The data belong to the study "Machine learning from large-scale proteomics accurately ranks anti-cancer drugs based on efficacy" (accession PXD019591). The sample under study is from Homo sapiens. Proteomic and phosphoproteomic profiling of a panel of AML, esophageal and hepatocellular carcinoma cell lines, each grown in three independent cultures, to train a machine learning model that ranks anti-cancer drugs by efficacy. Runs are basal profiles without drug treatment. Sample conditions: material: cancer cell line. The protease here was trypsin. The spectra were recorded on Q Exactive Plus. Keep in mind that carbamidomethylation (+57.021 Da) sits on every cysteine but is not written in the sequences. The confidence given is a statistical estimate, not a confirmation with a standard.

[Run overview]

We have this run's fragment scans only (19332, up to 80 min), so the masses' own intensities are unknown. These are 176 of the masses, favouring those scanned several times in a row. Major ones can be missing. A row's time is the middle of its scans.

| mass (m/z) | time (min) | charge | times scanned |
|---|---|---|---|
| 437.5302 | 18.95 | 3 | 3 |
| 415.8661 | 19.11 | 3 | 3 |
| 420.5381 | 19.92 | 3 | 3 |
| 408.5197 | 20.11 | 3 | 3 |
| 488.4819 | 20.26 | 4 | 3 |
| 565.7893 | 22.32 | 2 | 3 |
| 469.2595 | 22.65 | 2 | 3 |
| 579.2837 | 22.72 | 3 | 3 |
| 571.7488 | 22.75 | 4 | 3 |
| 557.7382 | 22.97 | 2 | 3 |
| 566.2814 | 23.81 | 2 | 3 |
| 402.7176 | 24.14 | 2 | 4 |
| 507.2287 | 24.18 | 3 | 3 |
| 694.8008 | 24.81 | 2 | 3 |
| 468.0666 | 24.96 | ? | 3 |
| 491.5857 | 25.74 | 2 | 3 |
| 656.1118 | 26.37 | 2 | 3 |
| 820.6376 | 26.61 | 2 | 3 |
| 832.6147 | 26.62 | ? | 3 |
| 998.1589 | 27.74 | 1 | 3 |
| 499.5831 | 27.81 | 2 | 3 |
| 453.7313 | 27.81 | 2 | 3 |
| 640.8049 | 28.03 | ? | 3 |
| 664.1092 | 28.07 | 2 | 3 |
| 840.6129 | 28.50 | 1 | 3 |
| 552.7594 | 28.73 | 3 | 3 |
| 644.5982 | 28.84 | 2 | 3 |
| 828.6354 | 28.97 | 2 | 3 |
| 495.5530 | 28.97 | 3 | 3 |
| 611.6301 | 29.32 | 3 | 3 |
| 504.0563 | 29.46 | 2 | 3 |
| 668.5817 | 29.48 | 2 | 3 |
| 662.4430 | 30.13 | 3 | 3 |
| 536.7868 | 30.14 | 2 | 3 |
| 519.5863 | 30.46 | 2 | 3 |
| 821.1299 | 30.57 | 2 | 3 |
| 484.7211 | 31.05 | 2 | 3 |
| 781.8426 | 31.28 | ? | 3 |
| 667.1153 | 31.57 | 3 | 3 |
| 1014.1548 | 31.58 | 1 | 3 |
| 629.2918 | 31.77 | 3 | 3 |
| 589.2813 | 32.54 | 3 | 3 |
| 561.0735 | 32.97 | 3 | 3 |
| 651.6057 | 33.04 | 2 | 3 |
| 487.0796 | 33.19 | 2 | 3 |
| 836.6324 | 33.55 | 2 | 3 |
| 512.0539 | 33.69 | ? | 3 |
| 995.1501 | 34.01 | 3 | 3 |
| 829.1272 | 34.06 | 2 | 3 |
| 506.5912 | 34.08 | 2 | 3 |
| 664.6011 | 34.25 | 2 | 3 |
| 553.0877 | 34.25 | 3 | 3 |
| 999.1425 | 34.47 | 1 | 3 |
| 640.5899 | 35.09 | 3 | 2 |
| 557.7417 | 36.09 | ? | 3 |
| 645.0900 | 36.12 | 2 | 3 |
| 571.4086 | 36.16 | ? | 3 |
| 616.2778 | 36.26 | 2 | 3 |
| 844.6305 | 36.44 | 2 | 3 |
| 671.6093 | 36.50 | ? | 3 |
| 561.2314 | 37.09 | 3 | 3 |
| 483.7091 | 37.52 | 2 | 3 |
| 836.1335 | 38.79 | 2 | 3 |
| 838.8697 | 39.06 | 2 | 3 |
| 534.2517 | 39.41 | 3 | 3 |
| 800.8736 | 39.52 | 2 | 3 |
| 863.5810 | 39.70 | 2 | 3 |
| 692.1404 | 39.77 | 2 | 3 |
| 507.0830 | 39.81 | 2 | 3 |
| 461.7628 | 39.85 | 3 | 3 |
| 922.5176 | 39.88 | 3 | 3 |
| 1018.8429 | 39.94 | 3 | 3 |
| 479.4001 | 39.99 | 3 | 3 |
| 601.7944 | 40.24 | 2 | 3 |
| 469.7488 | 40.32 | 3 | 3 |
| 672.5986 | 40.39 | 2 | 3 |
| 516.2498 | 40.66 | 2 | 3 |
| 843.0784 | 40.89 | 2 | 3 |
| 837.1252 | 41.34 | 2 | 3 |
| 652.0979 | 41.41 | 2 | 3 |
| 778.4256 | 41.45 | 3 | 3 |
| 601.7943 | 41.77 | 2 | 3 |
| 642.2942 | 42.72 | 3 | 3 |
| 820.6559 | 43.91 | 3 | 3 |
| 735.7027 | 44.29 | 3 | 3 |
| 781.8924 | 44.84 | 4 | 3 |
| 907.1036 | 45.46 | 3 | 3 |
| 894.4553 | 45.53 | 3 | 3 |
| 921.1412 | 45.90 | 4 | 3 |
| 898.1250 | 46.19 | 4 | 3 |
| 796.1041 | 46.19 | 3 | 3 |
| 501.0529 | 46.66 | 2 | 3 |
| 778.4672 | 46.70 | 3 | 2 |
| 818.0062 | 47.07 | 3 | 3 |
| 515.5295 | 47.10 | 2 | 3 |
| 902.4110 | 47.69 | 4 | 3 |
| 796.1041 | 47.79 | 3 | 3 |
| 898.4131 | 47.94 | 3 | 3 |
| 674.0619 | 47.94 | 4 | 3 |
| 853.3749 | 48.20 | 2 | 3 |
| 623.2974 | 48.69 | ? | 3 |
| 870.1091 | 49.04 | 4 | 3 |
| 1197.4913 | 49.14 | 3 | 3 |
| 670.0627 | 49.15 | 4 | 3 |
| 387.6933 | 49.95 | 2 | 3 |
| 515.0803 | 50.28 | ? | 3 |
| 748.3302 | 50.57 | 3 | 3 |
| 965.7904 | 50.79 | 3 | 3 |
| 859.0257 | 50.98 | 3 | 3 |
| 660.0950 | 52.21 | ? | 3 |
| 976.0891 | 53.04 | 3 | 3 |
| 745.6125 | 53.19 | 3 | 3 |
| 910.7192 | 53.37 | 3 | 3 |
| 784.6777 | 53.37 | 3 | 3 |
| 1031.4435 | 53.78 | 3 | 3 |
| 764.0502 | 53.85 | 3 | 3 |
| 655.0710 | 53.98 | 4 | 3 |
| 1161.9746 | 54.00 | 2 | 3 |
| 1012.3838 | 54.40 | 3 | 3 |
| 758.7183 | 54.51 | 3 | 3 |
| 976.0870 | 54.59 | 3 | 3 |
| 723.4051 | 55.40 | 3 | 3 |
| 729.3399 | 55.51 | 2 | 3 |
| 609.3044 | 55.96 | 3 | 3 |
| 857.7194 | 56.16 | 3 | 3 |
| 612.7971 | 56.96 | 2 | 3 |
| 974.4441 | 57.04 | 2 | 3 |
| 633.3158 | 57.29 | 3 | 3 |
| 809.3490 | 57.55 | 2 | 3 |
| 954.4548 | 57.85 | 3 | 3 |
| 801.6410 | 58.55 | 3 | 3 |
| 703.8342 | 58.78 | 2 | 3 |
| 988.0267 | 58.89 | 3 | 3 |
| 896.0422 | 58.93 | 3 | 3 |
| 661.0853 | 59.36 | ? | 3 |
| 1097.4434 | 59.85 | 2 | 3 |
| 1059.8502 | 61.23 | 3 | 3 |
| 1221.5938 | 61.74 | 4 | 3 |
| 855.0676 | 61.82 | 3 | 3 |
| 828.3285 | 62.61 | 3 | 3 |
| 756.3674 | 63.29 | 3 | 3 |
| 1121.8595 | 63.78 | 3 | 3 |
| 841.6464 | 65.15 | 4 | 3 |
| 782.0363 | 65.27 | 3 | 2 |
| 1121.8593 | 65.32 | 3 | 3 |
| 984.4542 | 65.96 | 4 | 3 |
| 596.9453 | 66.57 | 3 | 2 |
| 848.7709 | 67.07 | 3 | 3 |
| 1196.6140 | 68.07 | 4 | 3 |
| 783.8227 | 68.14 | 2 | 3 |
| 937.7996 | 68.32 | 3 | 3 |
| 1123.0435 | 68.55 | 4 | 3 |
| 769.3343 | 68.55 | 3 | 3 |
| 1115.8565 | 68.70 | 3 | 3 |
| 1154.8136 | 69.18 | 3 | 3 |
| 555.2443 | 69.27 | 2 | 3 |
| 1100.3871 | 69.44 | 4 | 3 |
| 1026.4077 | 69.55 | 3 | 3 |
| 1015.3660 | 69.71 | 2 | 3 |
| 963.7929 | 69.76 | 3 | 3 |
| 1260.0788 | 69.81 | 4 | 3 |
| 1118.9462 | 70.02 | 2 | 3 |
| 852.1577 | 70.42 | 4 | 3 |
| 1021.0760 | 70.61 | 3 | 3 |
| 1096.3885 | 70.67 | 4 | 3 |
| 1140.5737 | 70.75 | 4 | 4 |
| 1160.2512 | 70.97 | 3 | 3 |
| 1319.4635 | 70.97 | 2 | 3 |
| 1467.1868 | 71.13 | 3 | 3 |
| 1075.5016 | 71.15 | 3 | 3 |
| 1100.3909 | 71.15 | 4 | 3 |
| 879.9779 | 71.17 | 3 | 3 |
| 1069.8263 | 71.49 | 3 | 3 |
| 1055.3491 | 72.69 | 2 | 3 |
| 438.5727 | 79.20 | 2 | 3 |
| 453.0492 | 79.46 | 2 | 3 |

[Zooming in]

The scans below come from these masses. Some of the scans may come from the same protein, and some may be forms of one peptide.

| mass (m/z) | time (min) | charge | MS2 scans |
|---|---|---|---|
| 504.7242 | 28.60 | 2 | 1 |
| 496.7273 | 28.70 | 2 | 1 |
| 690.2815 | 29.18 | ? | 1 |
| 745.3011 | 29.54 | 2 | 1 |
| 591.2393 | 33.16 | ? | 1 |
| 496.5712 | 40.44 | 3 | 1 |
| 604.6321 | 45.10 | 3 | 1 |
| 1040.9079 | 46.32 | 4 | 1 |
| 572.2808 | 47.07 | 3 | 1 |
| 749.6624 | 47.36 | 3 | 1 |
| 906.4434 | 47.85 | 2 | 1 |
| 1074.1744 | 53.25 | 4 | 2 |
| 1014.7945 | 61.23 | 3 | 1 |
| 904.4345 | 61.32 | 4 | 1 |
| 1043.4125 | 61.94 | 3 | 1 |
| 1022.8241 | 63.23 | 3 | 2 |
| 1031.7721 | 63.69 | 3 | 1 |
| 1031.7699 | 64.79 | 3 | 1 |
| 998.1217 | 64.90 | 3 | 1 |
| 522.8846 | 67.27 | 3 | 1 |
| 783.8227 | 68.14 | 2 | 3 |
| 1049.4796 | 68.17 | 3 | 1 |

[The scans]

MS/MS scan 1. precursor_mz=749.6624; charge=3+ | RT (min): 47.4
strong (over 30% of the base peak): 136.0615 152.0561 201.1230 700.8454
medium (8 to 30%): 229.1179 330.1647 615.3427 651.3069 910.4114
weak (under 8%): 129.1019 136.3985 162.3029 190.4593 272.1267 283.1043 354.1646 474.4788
Leading candidate: DLTSLETTSEMEAGS[Phospho]PENKK
Certainty: low, 50%
Source protein: Terminal uridylyltransferase 7 (TUT7, Q5VYS8), if the peptide is right
Peak identities:
| m/z | ion |
|---|---|
| 615.3427 | y5 |
| 910.4114 | y8 +AGS[Phospho] |
| 229.1179 | b2 +DL |
| 330.1647 | b3 +T |
| 129.1019 | y1-H2O |
| 201.1230 | a2 |

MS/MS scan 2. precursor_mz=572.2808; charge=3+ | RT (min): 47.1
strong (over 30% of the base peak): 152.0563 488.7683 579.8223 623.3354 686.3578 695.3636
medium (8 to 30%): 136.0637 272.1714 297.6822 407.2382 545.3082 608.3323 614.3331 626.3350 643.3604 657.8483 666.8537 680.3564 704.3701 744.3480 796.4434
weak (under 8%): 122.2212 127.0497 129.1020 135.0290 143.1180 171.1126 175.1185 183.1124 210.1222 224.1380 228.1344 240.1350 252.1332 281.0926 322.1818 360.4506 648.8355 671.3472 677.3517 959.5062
Leading candidate: GGLGSSS[Phospho]LYGLGASRPR
Certainty: high, 90%
Lower-ranked matches: GGLGSS[Phospho]SLYGLGASRPR - very low, 5%
The doubt is over which residue is modified.
Source protein: Keratin, type II cytoskeletal 7 (KRT7, P08729) (or a close relative)
Peak identities for the first candidate:
| m/z | ion |
|---|---|
| 175.1185 | y1 +R |
| 272.1714 | y2 +P |
| 643.3604 | y6 |
| 322.1818 | y6++ |
| 407.2382 | y8++ +GL |
| 488.7683 | y9++ +Y |
| 545.3082 | y10++ +L |
| 744.3480 | y14++ |
| 228.1344 | b3 +GGL |
| 626.3350 | y6-NH3 |
| 796.4434 | y8-NH3 |
| 959.5062 | y9-NH3 |
| 579.8223 | y11-H3PO4++ |
| 623.3354 | y12-H3PO4++ |
| 666.8537 | y13-H3PO4++ |
| 695.3636 | y14-H3PO4++ |
| 210.1222 | b3-H2O |
| 143.1180 | internal GL-CO |
| 171.1126 | internal GL |

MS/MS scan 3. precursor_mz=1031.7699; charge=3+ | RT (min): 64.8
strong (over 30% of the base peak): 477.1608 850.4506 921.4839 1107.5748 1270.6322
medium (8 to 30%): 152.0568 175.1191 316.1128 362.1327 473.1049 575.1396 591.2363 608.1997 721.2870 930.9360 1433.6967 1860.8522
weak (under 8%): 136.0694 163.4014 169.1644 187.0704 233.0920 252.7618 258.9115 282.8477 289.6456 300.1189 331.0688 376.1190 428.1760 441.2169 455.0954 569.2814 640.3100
Leading candidate: S[Phospho]YEDMIGEEVPSDQYYWAPLAQHER
Certainty: very high, 99%
Source protein: Catenin delta-1 (CTNND1, O60716)
Peak identities:
| m/z | ion |
|---|---|
| 175.1191 | y1 +R |
| 441.2169 | y3 +HE |
| 569.2814 | y4 +Q |
| 640.3100 | y5 +A |
| 850.4506 | y7 +PL |
| 921.4839 | y8 +A |
| 1107.5748 | y9 +W |
| 1270.6322 | y10 +Y |
| 1433.6967 | y11 +Y |
| 1860.8522 | y15 |
| 930.9360 | y15++ |
| 331.0688 | b2 +S[Phospho]Y |
| 575.1396 | b4 +ED |
| 233.0920 | b2-H3PO4 |
| 362.1327 | b3-H3PO4 |
| 477.1608 | b4-H3PO4 |
| 608.1997 | b5-H3PO4 |
| 721.2870 | b6-H3PO4 |
| 187.0704 | internal GE |
| 300.1189 | internal PSD |
| 316.1128 | internal GEE |
| 376.1190 | internal EDM |
| 428.1760 | internal PSDQ |
| 591.2363 | internal PSDQY |

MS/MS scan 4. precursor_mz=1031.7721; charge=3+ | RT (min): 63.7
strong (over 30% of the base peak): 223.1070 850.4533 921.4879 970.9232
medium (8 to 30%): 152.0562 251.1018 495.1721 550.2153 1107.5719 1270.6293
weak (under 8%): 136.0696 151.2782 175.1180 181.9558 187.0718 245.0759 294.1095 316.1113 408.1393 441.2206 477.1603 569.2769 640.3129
Same precursor as scan 3. A modification may sit on another residue here, which would move the fragments between the two sites. Shared peaks include scan 3's y1, y3, y4, y5, y7, y8, y9 and y10.
Leading candidate: SYEDMIGEEVPS[Phospho]DQYYWAPLAQHER
Certainty: moderate, 75%
Lower-ranked matches: SYEDMIGEEVPSDQY[Phospho]YWAPLAQHER - very low, 15%
The doubt is over which residue is modified.
Source protein: Catenin delta-1 (CTNND1, O60716)
Peak identities for the first candidate:
| m/z | ion |
|---|---|
| 175.1180 | y1 +R |
| 441.2206 | y3 +HE |
| 569.2769 | y4 +Q |
| 640.3129 | y5 +A |
| 850.4533 | y7 +PL |
| 921.4879 | y8 +A |
| 1107.5719 | y9 +W |
| 1270.6293 | y10 +Y |
| 970.9232 | y15++ |
| 251.1018 | b2 +SY |
| 495.1721 | b4 +ED |
| 477.1603 | b4-H2O |
| 223.1070 | a2 |
| 187.0718 | internal GE |
| 245.0759 | internal ED |
| 316.1113 | internal GEE |
| 408.1393 | internal YED |

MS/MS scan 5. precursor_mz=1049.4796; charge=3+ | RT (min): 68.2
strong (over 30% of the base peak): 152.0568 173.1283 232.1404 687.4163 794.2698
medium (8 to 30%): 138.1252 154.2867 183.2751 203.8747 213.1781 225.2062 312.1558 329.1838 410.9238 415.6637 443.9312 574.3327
Leading candidate: TVQPVAMGPDGLPVDASS[Phospho]VS[Phospho]NNYIQTLGR
Certainty: very low, 20%
Lower-ranked matches: TVQPVAMGPDGLPVDAS[Phospho]SVS[Phospho]NNYIQTLGR - very low, 15%; TVQPVAMGPDGLPVDASSVS[Phospho]NNY[Phospho]IQTLGR - very low, 10%; TVQPVAMGPDGLPVDAS[Phospho]S[Phospho]VSNNYIQTLGR - very low, 5%
The doubt is over which residue is modified.
Source protein: Catenin delta-1 (CTNND1, O60716), if the peptide is right
Peak identities for the first candidate:
| m/z | ion |
|---|---|
| 232.1404 | y2 +GR |
| 574.3327 | y5 +QTL |
| 687.4163 | y6 +I |
| 329.1838 | b3 +TVQ |
| 312.1558 | b3-NH3 |
| 173.1283 | a2 |

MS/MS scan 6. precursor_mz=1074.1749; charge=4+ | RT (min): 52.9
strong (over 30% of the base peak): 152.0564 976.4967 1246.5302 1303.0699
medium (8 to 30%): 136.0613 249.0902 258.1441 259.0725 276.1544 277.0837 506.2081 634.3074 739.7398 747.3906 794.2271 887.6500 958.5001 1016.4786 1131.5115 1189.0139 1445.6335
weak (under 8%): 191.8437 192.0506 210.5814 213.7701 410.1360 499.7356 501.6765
Leading candidate: M[Oxidation]ESEGGADDS[Phospho]AEEGDLLDDDDNEDRGDDQLELIKDDEK
Certainty: low, 45%
Lower-ranked matches: M[Oxidation]ES[Phospho]EGGADDSAEEGDLLDDDDNEDRGDDQLELIKDDEK - low, 45%
The doubt is over which residue is modified.
Source protein: Heterogeneous nuclear ribonucleoproteins C1/C2 (HNRNPC, P07910)
Peak identities for the first candidate:
| m/z | ion |
|---|---|
| 276.1544 | y2 +EK |
| 506.2081 | y4 +DD |
| 634.3074 | y5 +K |
| 747.3906 | y6 +I |
| 1016.4786 | y17++ |
| 1131.5115 | y19++ +DD |
| 1189.0139 | y20++ +D |
| 1246.5302 | y21++ +D |
| 1303.0699 | y22++ +L |
| 1445.6335 | y25++ +GDL |
| 277.0837 | b2 +M[Oxidation]E |
| 258.1441 | y2-H2O |
| 259.0725 | b2-H2O |
| 249.0902 | a2 |

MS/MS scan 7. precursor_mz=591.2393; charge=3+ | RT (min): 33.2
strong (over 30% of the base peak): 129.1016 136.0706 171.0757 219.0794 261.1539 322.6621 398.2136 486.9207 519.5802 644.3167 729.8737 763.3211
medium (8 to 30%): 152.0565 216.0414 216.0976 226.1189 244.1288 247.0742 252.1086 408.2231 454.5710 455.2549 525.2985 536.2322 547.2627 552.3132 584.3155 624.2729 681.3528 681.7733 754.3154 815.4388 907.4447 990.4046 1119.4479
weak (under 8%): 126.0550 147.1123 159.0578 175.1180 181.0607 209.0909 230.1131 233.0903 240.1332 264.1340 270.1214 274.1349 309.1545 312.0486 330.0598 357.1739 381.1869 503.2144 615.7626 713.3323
Leading candidate: DMYDKEY[Phospho]YSVHNK
Certainty: low, 55%
Lower-ranked matches: DMYDKEYY[Phospho]SVHNK - low, 45%
The doubt is over which residue is modified.
Source protein: Hepatocyte growth factor receptor (MET, P08581)
Peak identities for the first candidate:
| m/z | ion |
|---|---|
| 147.1123 | y1 +K |
| 261.1539 | y2 +N |
| 398.2136 | y3 +H |
| 584.3155 | y5 +SV |
| 990.4046 | y7 +Y[Phospho]Y |
| 1119.4479 | y8 +E |
| 624.2729 | y9++ +K |
| 763.3211 | y11++ +YD |
| 247.0742 | b2 +DM |
| 129.1016 | y1-H2O |
| 244.1288 | y2-NH3 |
| 381.1869 | y3-NH3 |
| 615.7626 | y9-NH3++ |
| 754.3154 | y11-H2O++ |
| 219.0794 | a2 |
| 536.2322 | internal YDKE |
| 216.0414 | Y(ph) immonium |

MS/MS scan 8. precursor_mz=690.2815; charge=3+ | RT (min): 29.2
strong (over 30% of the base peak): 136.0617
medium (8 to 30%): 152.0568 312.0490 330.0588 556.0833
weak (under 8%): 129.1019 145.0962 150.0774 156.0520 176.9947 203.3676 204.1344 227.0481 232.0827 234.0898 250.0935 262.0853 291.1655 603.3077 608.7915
Leading candidate: TCSDGGPSSELAHS[Phospho]PTNSGK
Certainty: low, 40%
Lower-ranked matches: TCSDGGPSS[Phospho]ELAHSPTNSGK - very low, 5%; TCSDGGPS[Phospho]SELAHSPTNSGK - very low, 5%; TCS[Phospho]DGGPSSELAHSPTNSGK - very low, 5%
The doubt is over which residue is modified.
Source protein: Inactive tyrosine-protein kinase PRAG1 (PRAG1, Q86YV5), if the peptide is right
Peak identities for the first candidate:
| m/z | ion |
|---|---|
| 204.1344 | y2 +GK |
| 291.1655 | y3 +S |
| 603.3077 | y6 +PTN |
| 262.0853 | b2 +TC |
| 129.1019 | y1-H2O |
| 234.0898 | a2 |

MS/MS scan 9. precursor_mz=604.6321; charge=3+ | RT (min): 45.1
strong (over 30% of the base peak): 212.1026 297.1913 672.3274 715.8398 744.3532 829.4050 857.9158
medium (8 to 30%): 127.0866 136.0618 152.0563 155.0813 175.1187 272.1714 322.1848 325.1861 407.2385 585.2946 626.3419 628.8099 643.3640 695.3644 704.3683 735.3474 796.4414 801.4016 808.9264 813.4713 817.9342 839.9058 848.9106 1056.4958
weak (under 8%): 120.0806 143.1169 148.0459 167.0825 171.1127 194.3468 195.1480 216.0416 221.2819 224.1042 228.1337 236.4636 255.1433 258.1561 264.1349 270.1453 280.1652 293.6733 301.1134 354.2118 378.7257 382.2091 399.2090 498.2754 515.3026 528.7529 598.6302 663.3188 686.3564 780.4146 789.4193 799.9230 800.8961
Against scan 2, the neutral mass is about 97.05 Da heavier. Shared peaks include scan 2's y1, y2, y6, y6++, y8++ and y14++. Shifted by that mass: scan 2's b3 to 325.1861 (b4 here).
Leading candidate: PGGLGSSSLY[Phospho]GLGASRPR
Certainty: high, 95%
Source protein: Keratin, type II cytoskeletal 7 (KRT7, P08729) (or a close relative)
Peak identities:
| m/z | ion |
|---|---|
| 175.1187 | y1 +R |
| 272.1714 | y2 +P |
| 515.3026 | y4 +SR |
| 258.1561 | y4++ |
| 293.6733 | y5++ +A |
| 643.3640 | y6 +G |
| 322.1848 | y6++ |
| 378.7257 | y7++ +L |
| 813.4713 | y8 +G |
| 407.2385 | y8++ |
| 1056.4958 | y9 +Y[Phospho] |
| 528.7529 | y9++ |
| 585.2946 | y10++ +L |
| 628.8099 | y11++ +S |
| 672.3274 | y12++ +S |
| 715.8398 | y13++ +S |
| 744.3532 | y14++ +G |
| 800.8961 | y15++ +L |
| 829.4050 | y16++ +G |
| 857.9158 | y17++ +G |
| 155.0813 | b2 +PG |
| 212.1026 | b3 +G |
| 325.1861 | b4 +L |
| 382.2091 | b5 +G |
| 255.1433 | y2-NH3 |
| 498.2754 | y4-NH3 |
| 626.3419 | y6-NH3 |
| 796.4414 | y8-NH3 |
| 663.3188 | y12-H2O++ |
| 735.3474 | y14-H2O++ |
| 848.9106 | y17-H2O++ |
| 127.0866 | a2 |
| 297.1913 | a4 |
| 354.2118 | a5 |
| 598.6302 | p-H2O+++ |
| 143.1169 | internal GL-CO |
| 171.1127 | internal GL |
| 228.1337 | internal GGL |
| 216.0416 | Y(ph) immonium |
| 801.4016 | y15++ iso1 |

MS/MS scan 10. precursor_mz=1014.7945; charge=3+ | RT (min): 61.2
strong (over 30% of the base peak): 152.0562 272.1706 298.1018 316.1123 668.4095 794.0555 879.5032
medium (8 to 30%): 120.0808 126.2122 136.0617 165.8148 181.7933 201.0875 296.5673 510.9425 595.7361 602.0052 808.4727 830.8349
Leading candidate: EADLPMTAASHSSAFT[Phospho]PVTAAAS[Phospho]PVSLPR
Certainty: very low, 25%
Lower-ranked matches: EADLPMTAAS[Phospho]HSSAFTPVTAAAS[Phospho]PVSLPR - very low, 5%; EADLPMTAASHSS[Phospho]AFTPVTAAAS[Phospho]PVSLPR - very low, 5%; EADLPMTAASHS[Phospho]SAFTPVTAAAS[Phospho]PVSLPR - very low, 5%
The doubt is over which residue is modified.
Source protein: DDB1- and CUL4-associated factor 1 (DCAF1, Q9Y4B6), if the peptide is right
Peak identities for the first candidate:
| m/z | ion |
|---|---|
| 272.1706 | y2 +PR |
| 668.4095 | y6 |
| 201.0875 | b2 +EA |
| 316.1123 | b3 +D |
| 808.4727 | y8-H3PO4 |
| 879.5032 | y9-H3PO4 |
| 298.1018 | b3-H2O |
| 120.0808 | F immonium |

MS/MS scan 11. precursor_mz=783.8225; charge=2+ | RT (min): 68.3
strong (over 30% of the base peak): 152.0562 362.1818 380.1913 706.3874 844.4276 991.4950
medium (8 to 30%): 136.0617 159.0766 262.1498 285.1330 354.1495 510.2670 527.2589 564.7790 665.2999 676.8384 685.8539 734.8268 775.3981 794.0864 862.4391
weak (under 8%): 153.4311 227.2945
Leading candidate: [Acetyl]-SIHFS[Phospho]S[Phospho]PVFTSR
Certainty: very high, 98%
Source protein: Keratin, type II cytoskeletal 7 (KRT7, P08729) (or a close relative)
Peak identities:
| m/z | ion |
|---|---|
| 262.1498 | y2 +SR |
| 510.2670 | y4 +FT |
| 706.3874 | y6 +PV |
| 380.1913 | b3 +[Acetyl]-SIH |
| 527.2589 | b4 +F |
| 362.1818 | b3-H2O |
| 734.8268 | p-H3PO4++ |
| 285.1330 | internal HF |

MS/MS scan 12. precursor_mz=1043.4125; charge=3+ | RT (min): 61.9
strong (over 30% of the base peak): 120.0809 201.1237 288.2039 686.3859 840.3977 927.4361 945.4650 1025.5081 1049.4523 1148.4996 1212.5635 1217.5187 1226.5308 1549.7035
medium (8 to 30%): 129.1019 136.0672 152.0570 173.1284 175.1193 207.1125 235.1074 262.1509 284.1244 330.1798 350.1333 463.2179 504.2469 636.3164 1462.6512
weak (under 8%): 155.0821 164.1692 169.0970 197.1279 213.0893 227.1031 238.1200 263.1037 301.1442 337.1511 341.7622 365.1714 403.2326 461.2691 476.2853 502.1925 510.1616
Leading candidate: LSFDSS[Phospho]PTS[Phospho]STDGHSSYGLDSGFCTISR
Certainty: very low, 15%
Lower-ranked matches: LSFDSS[Phospho]PTSS[Phospho]TDGHSSYGLDSGFCTISR - very low, 15%; LSFDSS[Phospho]PT[Phospho]SSTDGHSSYGLDSGFCTISR - very low, 10%; LSFDSS[Phospho]PTSST[Phospho]DGHSSYGLDSGFCTISR - very low, 10%
The doubt is over which residue is modified.
Source protein: Cdc42 effector protein 1 (CDC42EP1, Q00587), if the peptide is right
Peak identities for the first candidate:
| m/z | ion |
|---|---|
| 175.1193 | y1 +R |
| 262.1509 | y2 +S |
| 476.2853 | y4 +TI |
| 636.3164 | y5 +C |
| 840.3977 | y7 +GF |
| 927.4361 | y8 +S |
| 1212.5635 | y11 +GLD |
| 1462.6512 | y13 +SY |
| 1549.7035 | y14 +S |
| 201.1237 | b2 +LS |
| 463.2179 | b4 +FD |
| 330.1798 | b3-H2O |
| 173.1284 | a2 |
| 207.1125 | internal SF-CO |
| 235.1074 | internal SF |
| 263.1037 | internal FD |
| 350.1333 | internal SFD |
| 120.0809 | F immonium |

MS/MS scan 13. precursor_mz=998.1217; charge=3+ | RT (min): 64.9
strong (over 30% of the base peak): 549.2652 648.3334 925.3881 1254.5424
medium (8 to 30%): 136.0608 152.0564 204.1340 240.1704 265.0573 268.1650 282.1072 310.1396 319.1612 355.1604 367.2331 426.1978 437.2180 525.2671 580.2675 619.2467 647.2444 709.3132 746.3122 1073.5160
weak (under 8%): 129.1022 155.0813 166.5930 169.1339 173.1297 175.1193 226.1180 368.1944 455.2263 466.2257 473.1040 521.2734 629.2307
Leading candidate: S[Phospho]PDPGIVPQEAPVGNSLSELSEENFDGK
Certainty: high, 90%
Source protein: Protein transport protein Sec16A (SEC16A, O15027)
Peak identities:
| m/z | ion |
|---|---|
| 204.1340 | y2 +GK |
| 319.1612 | y3 +D |
| 466.2257 | y4 +F |
| 580.2675 | y5 +N |
| 709.3132 | y6 +E |
| 355.1604 | y6++ |
| 925.3881 | y8 +SE |
| 1254.5424 | y11 +SEL |
| 265.0573 | b2 +S[Phospho]P |
| 647.2444 | b6 |
| 746.3122 | b7 +V |
| 129.1022 | y1-H2O |
| 282.1072 | b3-H3PO4 |
| 549.2652 | b6-H3PO4 |
| 629.2307 | b6-H2O |
| 648.3334 | b7-H3PO4 |
| 1073.5160 | b11-H3PO4 |
| 619.2467 | a6 |
| 155.0813 | internal PG |
| 226.1180 | internal PQ |
| 268.1650 | internal PGI |
| 310.1396 | internal PDP |
| 367.2331 | internal PGIV |
| 368.1944 | internal PVGN |
| 426.1978 | internal PQEA |
| 455.2263 | internal PVGNS |

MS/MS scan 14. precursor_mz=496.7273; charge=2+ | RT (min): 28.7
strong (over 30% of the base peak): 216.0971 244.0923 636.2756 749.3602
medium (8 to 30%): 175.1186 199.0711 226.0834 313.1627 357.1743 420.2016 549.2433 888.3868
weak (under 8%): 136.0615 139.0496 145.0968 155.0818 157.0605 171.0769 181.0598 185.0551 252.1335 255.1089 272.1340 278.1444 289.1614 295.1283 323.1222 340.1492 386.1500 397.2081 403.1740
Leading candidate: NEISEMNR
Certainty: very high, 99%
Source protein: Keratin, type II cytoskeletal 7 (KRT7, P08729) (or a close relative)
Peak identities:
| m/z | ion |
|---|---|
| 175.1186 | y1 +R |
| 289.1614 | y2 +N |
| 420.2016 | y3 +M |
| 549.2433 | y4 +E |
| 636.2756 | y5 +S |
| 749.3602 | y6 +I |
| 244.0923 | b2 +NE |
| 357.1743 | b3 +I |
| 272.1340 | y2-NH3 |
| 403.1740 | y3-NH3 |
| 226.0834 | b2-H2O |
| 340.1492 | b3-NH3 |
| 216.0971 | a2 |

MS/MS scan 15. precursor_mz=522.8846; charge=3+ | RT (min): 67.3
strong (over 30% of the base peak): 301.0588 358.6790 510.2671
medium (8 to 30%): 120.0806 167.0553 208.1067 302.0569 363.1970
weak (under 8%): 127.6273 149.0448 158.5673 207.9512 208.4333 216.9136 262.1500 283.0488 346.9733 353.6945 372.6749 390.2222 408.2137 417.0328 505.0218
Leading candidate: [Acetyl]-SIHFS[Phospho]S[Phospho]PVFTSR
Certainty: low, 55%
Lower-ranked matches: [Acetyl]-S[Phospho]IHFSS[Phospho]PVFTSR - very low, 25%; [Acetyl]-S[Phospho]IHFS[Phospho]SPVFTSR - very low, 10%
The doubt is over which residue is modified.
Source protein: Keratin, type II cytoskeletal 7 (KRT7, P08729) (or a close relative)
Peak identities for the first candidate:
| m/z | ion |
|---|---|
| 262.1500 | y2 +SR |
| 363.1970 | y3 +T |
| 510.2671 | y4 +F |
| 353.6945 | y6++ +PV |
| 120.0806 | F immonium |

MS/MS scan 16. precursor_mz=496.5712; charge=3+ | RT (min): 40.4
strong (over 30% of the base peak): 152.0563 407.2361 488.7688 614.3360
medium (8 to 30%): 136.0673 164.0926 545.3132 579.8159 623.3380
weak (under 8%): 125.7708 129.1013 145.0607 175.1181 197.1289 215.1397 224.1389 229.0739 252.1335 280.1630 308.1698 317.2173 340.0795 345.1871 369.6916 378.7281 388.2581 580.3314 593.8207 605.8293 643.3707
Relative to scan 2, the neutral mass is about 227.13 Da lighter. Shared peaks include scan 2's y1, y6, y8++, y9++ and y10++.
Leading candidate: GSSS[Phospho]LYGLGASRPR
Certainty: high, 90%
Lower-ranked matches: GSS[Phospho]SLYGLGASRPR - very low, 10%
The doubt is over which residue is modified.
Source protein: Keratin, type II cytoskeletal 7 (KRT7, P08729) (or a close relative)
Peak identities for the first candidate:
| m/z | ion |
|---|---|
| 175.1181 | y1 +R |
| 643.3707 | y6 |
| 378.7281 | y7++ +L |
| 407.2361 | y8++ +G |
| 488.7688 | y9++ +Y |
| 545.3132 | y10++ +L |
| 145.0607 | b2 +GS |
| 579.8159 | y11-H3PO4++ |
| 623.3380 | y12-H3PO4++ |

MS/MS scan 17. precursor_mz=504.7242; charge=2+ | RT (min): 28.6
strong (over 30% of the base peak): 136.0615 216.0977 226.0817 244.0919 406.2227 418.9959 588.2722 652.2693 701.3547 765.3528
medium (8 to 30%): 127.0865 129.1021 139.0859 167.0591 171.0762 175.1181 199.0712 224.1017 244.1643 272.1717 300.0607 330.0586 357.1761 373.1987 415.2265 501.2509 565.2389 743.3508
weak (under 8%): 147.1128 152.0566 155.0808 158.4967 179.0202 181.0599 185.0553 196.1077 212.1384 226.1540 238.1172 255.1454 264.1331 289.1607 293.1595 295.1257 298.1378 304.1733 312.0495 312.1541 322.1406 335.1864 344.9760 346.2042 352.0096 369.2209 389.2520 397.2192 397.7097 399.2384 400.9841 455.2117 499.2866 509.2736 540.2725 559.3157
Compared with scan 14, this peptide measures about 15.99 Da heavier. The peaks in common include that scan's b2, b3, y1 and y2. Shifted by that mass: scan 14's y4 to 565.2389, y5 to 652.2693, y6 to 765.3528.
Leading candidate: NEISEM[Oxidation]NR
Certainty: very high, 99%
Source protein: Keratin, type II cytoskeletal 7 (KRT7, P08729) (or a close relative)
Peak identities:
| m/z | ion |
|---|---|
| 175.1181 | y1 +R |
| 289.1607 | y2 +N |
| 565.2389 | y4 +EM[Oxidation] |
| 652.2693 | y5 +S |
| 765.3528 | y6 +I |
| 244.0919 | b2 +NE |
| 357.1761 | b3 +I |
| 588.2722 | y5-CH4SO |
| 701.3547 | y6-CH4SO |
| 226.0817 | b2-H2O |
| 216.0977 | a2 |

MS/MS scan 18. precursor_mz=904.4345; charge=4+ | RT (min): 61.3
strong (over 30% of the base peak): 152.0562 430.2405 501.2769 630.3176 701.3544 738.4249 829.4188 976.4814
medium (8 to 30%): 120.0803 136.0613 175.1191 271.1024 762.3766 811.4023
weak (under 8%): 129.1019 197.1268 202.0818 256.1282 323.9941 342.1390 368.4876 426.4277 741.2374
Leading candidate: unidentified

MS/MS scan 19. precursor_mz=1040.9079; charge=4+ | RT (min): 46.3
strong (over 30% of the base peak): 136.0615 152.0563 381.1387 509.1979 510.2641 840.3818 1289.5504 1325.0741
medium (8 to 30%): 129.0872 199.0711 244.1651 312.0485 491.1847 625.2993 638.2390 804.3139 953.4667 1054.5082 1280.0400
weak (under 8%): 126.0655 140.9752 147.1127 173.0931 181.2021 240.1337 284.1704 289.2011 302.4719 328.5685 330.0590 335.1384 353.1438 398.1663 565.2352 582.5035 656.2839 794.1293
Leading candidate: [Gln->pyro-Glu]-QAS[Phospho]EQENEDSMAEAPESNHPEDQETMETISQDPEHK
Certainty: high, 85%
Source protein: tRNA (adenine(58)-N(1))-methyltransferase non-catalytic subunit TRM6 (TRMT6, Q9UJA5)
Peak identities:
| m/z | ion |
|---|---|
| 147.1127 | y1 +K |
| 284.1704 | y2 +H |
| 510.2641 | y4 +PE |
| 625.2993 | y5 +D |
| 840.3818 | y7 +SQ |
| 953.4667 | y8 +I |
| 1054.5082 | y9 +T |
| 1289.5504 | y22++ |
| 1325.0741 | y23++ +A |
| 381.1387 | b4-H3PO4 |
| 509.1979 | b5-H3PO4 |
| 638.2390 | b6-H3PO4 |
| 565.2352 | internal PESNH |

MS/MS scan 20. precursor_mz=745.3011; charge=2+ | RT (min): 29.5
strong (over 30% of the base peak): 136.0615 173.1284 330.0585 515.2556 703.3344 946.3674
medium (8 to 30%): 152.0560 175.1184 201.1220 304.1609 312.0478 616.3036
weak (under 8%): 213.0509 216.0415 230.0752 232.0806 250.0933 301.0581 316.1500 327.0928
Leading candidate: SLDNNY[Phospho]STPNER
Certainty: high, 95%
Source protein: Catenin delta-1 (CTNND1, O60716)
Peak identities:
| m/z | ion |
|---|---|
| 175.1184 | y1 +R |
| 304.1609 | y2 +E |
| 515.2556 | y4 +PN |
| 616.3036 | y5 +T |
| 703.3344 | y6 +S |
| 946.3674 | y7 +Y[Phospho] |
| 201.1220 | b2 +SL |
| 316.1500 | b3 +D |
| 173.1284 | a2 |
| 230.0752 | internal DN |
| 216.0415 | Y(ph) immonium |

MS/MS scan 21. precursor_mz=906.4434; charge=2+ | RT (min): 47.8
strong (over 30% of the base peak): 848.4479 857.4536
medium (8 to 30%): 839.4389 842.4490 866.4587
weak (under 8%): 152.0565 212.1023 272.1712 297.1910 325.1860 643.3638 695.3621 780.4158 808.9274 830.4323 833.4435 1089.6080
Leading candidate: PGGLGS[Phospho]SSLYGLGASRPR
Certainty: very low, 35%
Lower-ranked matches: PGGLGSSS[Phospho]LYGLGASRPR - very low, 25%; PGGLGSS[Phospho]SLYGLGASRPR - very low, 25%
The doubt is over which residue is modified.
Source protein: Keratin, type II cytoskeletal 7 (KRT7, P08729) (or a close relative)
Peak identities for the first candidate:
| m/z | ion |
|---|---|
| 272.1712 | y2 +PR |
| 643.3638 | y6 |
| 1089.6080 | y10 |
| 212.1023 | b3 +PGG |
| 325.1860 | b4 +L |
| 695.3621 | y14-H3PO4++ |
| 780.4158 | y16-H3PO4++ |
| 808.9274 | y17-H3PO4++ |
| 297.1910 | a4 |
| 857.4536 | p-H3PO4++ |

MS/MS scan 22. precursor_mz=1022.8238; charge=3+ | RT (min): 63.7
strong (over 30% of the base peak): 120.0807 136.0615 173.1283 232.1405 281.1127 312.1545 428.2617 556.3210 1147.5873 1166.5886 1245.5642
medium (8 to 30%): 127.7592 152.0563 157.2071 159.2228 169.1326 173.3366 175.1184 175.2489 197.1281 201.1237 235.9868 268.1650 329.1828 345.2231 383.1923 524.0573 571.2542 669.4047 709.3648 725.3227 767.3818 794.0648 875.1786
Leading candidate: TVQPVAMGPDGLPVDASSVSNNYIQT[Phospho]LGR
Certainty: high, 90%
Source protein: Catenin delta-1 (CTNND1, O60716)
Peak identities:
| m/z | ion |
|---|---|
| 175.1184 | y1 +R |
| 232.1405 | y2 +G |
| 345.2231 | y3 +L |
| 767.3818 | y6 +IQT[Phospho] |
| 1245.5642 | y10 |
| 201.1237 | b2 +TV |
| 329.1828 | b3 +Q |
| 1166.5886 | b12 |
| 428.2617 | y4-H3PO4 |
| 556.3210 | y5-H3PO4 |
| 669.4047 | y6-H3PO4 |
| 571.2542 | y9-NH3++ |
| 1147.5873 | y10-H3PO4 |
| 312.1545 | b3-NH3 |
| 709.3648 | b7-H2O |
| 173.1283 | a2 |
| 169.1326 | internal PV-CO |
| 197.1281 | internal PV |
| 268.1650 | internal PVA |
| 383.1923 | internal PDGL |

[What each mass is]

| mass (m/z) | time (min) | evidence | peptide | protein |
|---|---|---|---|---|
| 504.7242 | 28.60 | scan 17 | NEISEM[Oxidation]NR | KRT7 (or a close relative) |
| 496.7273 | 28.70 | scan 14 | NEISEMNR | KRT7 (or a close relative) |
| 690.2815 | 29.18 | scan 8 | TCSDGGPSSELAHS[Phospho]PTNSGK (only a guess) | PRAG1, if the peptide is right |
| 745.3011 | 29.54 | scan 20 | SLDNNY[Phospho]STPNER | CTNND1 |
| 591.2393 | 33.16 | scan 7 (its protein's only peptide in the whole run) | DMYDKEY[Phospho]YSVHNK (site uncertain) | MET (rests on one peptide) |
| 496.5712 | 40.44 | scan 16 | GSSS[Phospho]LYGLGASRPR (site uncertain) | KRT7 (or a close relative) |
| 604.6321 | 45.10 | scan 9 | PGGLGSSSLY[Phospho]GLGASRPR | KRT7 (or a close relative) |
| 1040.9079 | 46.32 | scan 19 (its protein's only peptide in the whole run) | [Gln->pyro-Glu]-QAS[Phospho]EQENEDSMAEAPESNHPEDQETMETISQDPEHK | TRMT6 (rests on one peptide) |
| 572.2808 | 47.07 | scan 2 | GGLGSSS[Phospho]LYGLGASRPR (site uncertain) | KRT7 (or a close relative) |
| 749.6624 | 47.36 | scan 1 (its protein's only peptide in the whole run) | DLTSLETTSEMEAGS[Phospho]PENKK (uncertain) | TUT7, if the peptide is right (rests on one peptide) |
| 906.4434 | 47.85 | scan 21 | PGGLGS[Phospho]SSLYGLGASRPR (site uncertain) | KRT7 (or a close relative) |
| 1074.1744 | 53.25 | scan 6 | M[Oxidation]ESEGGADDS[Phospho]AEEGDLLDDDDNEDRGDDQLELIKDDEK (site uncertain) | HNRNPC |
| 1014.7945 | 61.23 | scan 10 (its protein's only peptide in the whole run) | EADLPMTAASHSSAFT[Phospho]PVTAAAS[Phospho]PVSLPR (only a guess) | DCAF1, if the peptide is right (rests on one peptide) |
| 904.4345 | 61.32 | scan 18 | unlabelled | - |
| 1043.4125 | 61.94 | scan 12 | LSFDSS[Phospho]PTS[Phospho]STDGHSSYGLDSGFCTISR (only a guess) | CDC42EP1, if the peptide is right |
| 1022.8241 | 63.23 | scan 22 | TVQPVAMGPDGLPVDASSVSNNYIQT[Phospho]LGR | CTNND1 |
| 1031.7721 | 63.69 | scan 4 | SYEDMIGEEVPS[Phospho]DQYYWAPLAQHER (site uncertain) | CTNND1 |
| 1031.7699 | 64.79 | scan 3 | S[Phospho]YEDMIGEEVPSDQYYWAPLAQHER | CTNND1 |
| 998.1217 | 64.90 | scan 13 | S[Phospho]PDPGIVPQEAPVGNSLSELSEENFDGK | SEC16A |
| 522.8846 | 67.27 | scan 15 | [Acetyl]-SIHFS[Phospho]S[Phospho]PVFTSR (site uncertain) | KRT7 (or a close relative) |
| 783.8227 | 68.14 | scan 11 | [Acetyl]-SIHFS[Phospho]S[Phospho]PVFTSR | KRT7 (or a close relative) |
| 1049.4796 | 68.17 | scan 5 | TVQPVAMGPDGLPVDASS[Phospho]VS[Phospho]NNYIQTLGR (only a guess) | CTNND1, if the peptide is right |

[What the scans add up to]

- Scans 2, 9, 11, 14, 15, 16, 17 and 21: 5 peptides of Keratin, type II cytoskeletal 7 (KRT7, P08729). These scans cover residues 2-13, 31-48 and 306-313 of its 469 residues.
- Scans 3, 4, 20 and 22: 3 peptides of Catenin delta-1 (CTNND1, O60716). These scans cover residues 152-180, 320-344 and 899-910 of its 968 residues. Scan 5 may belong here too.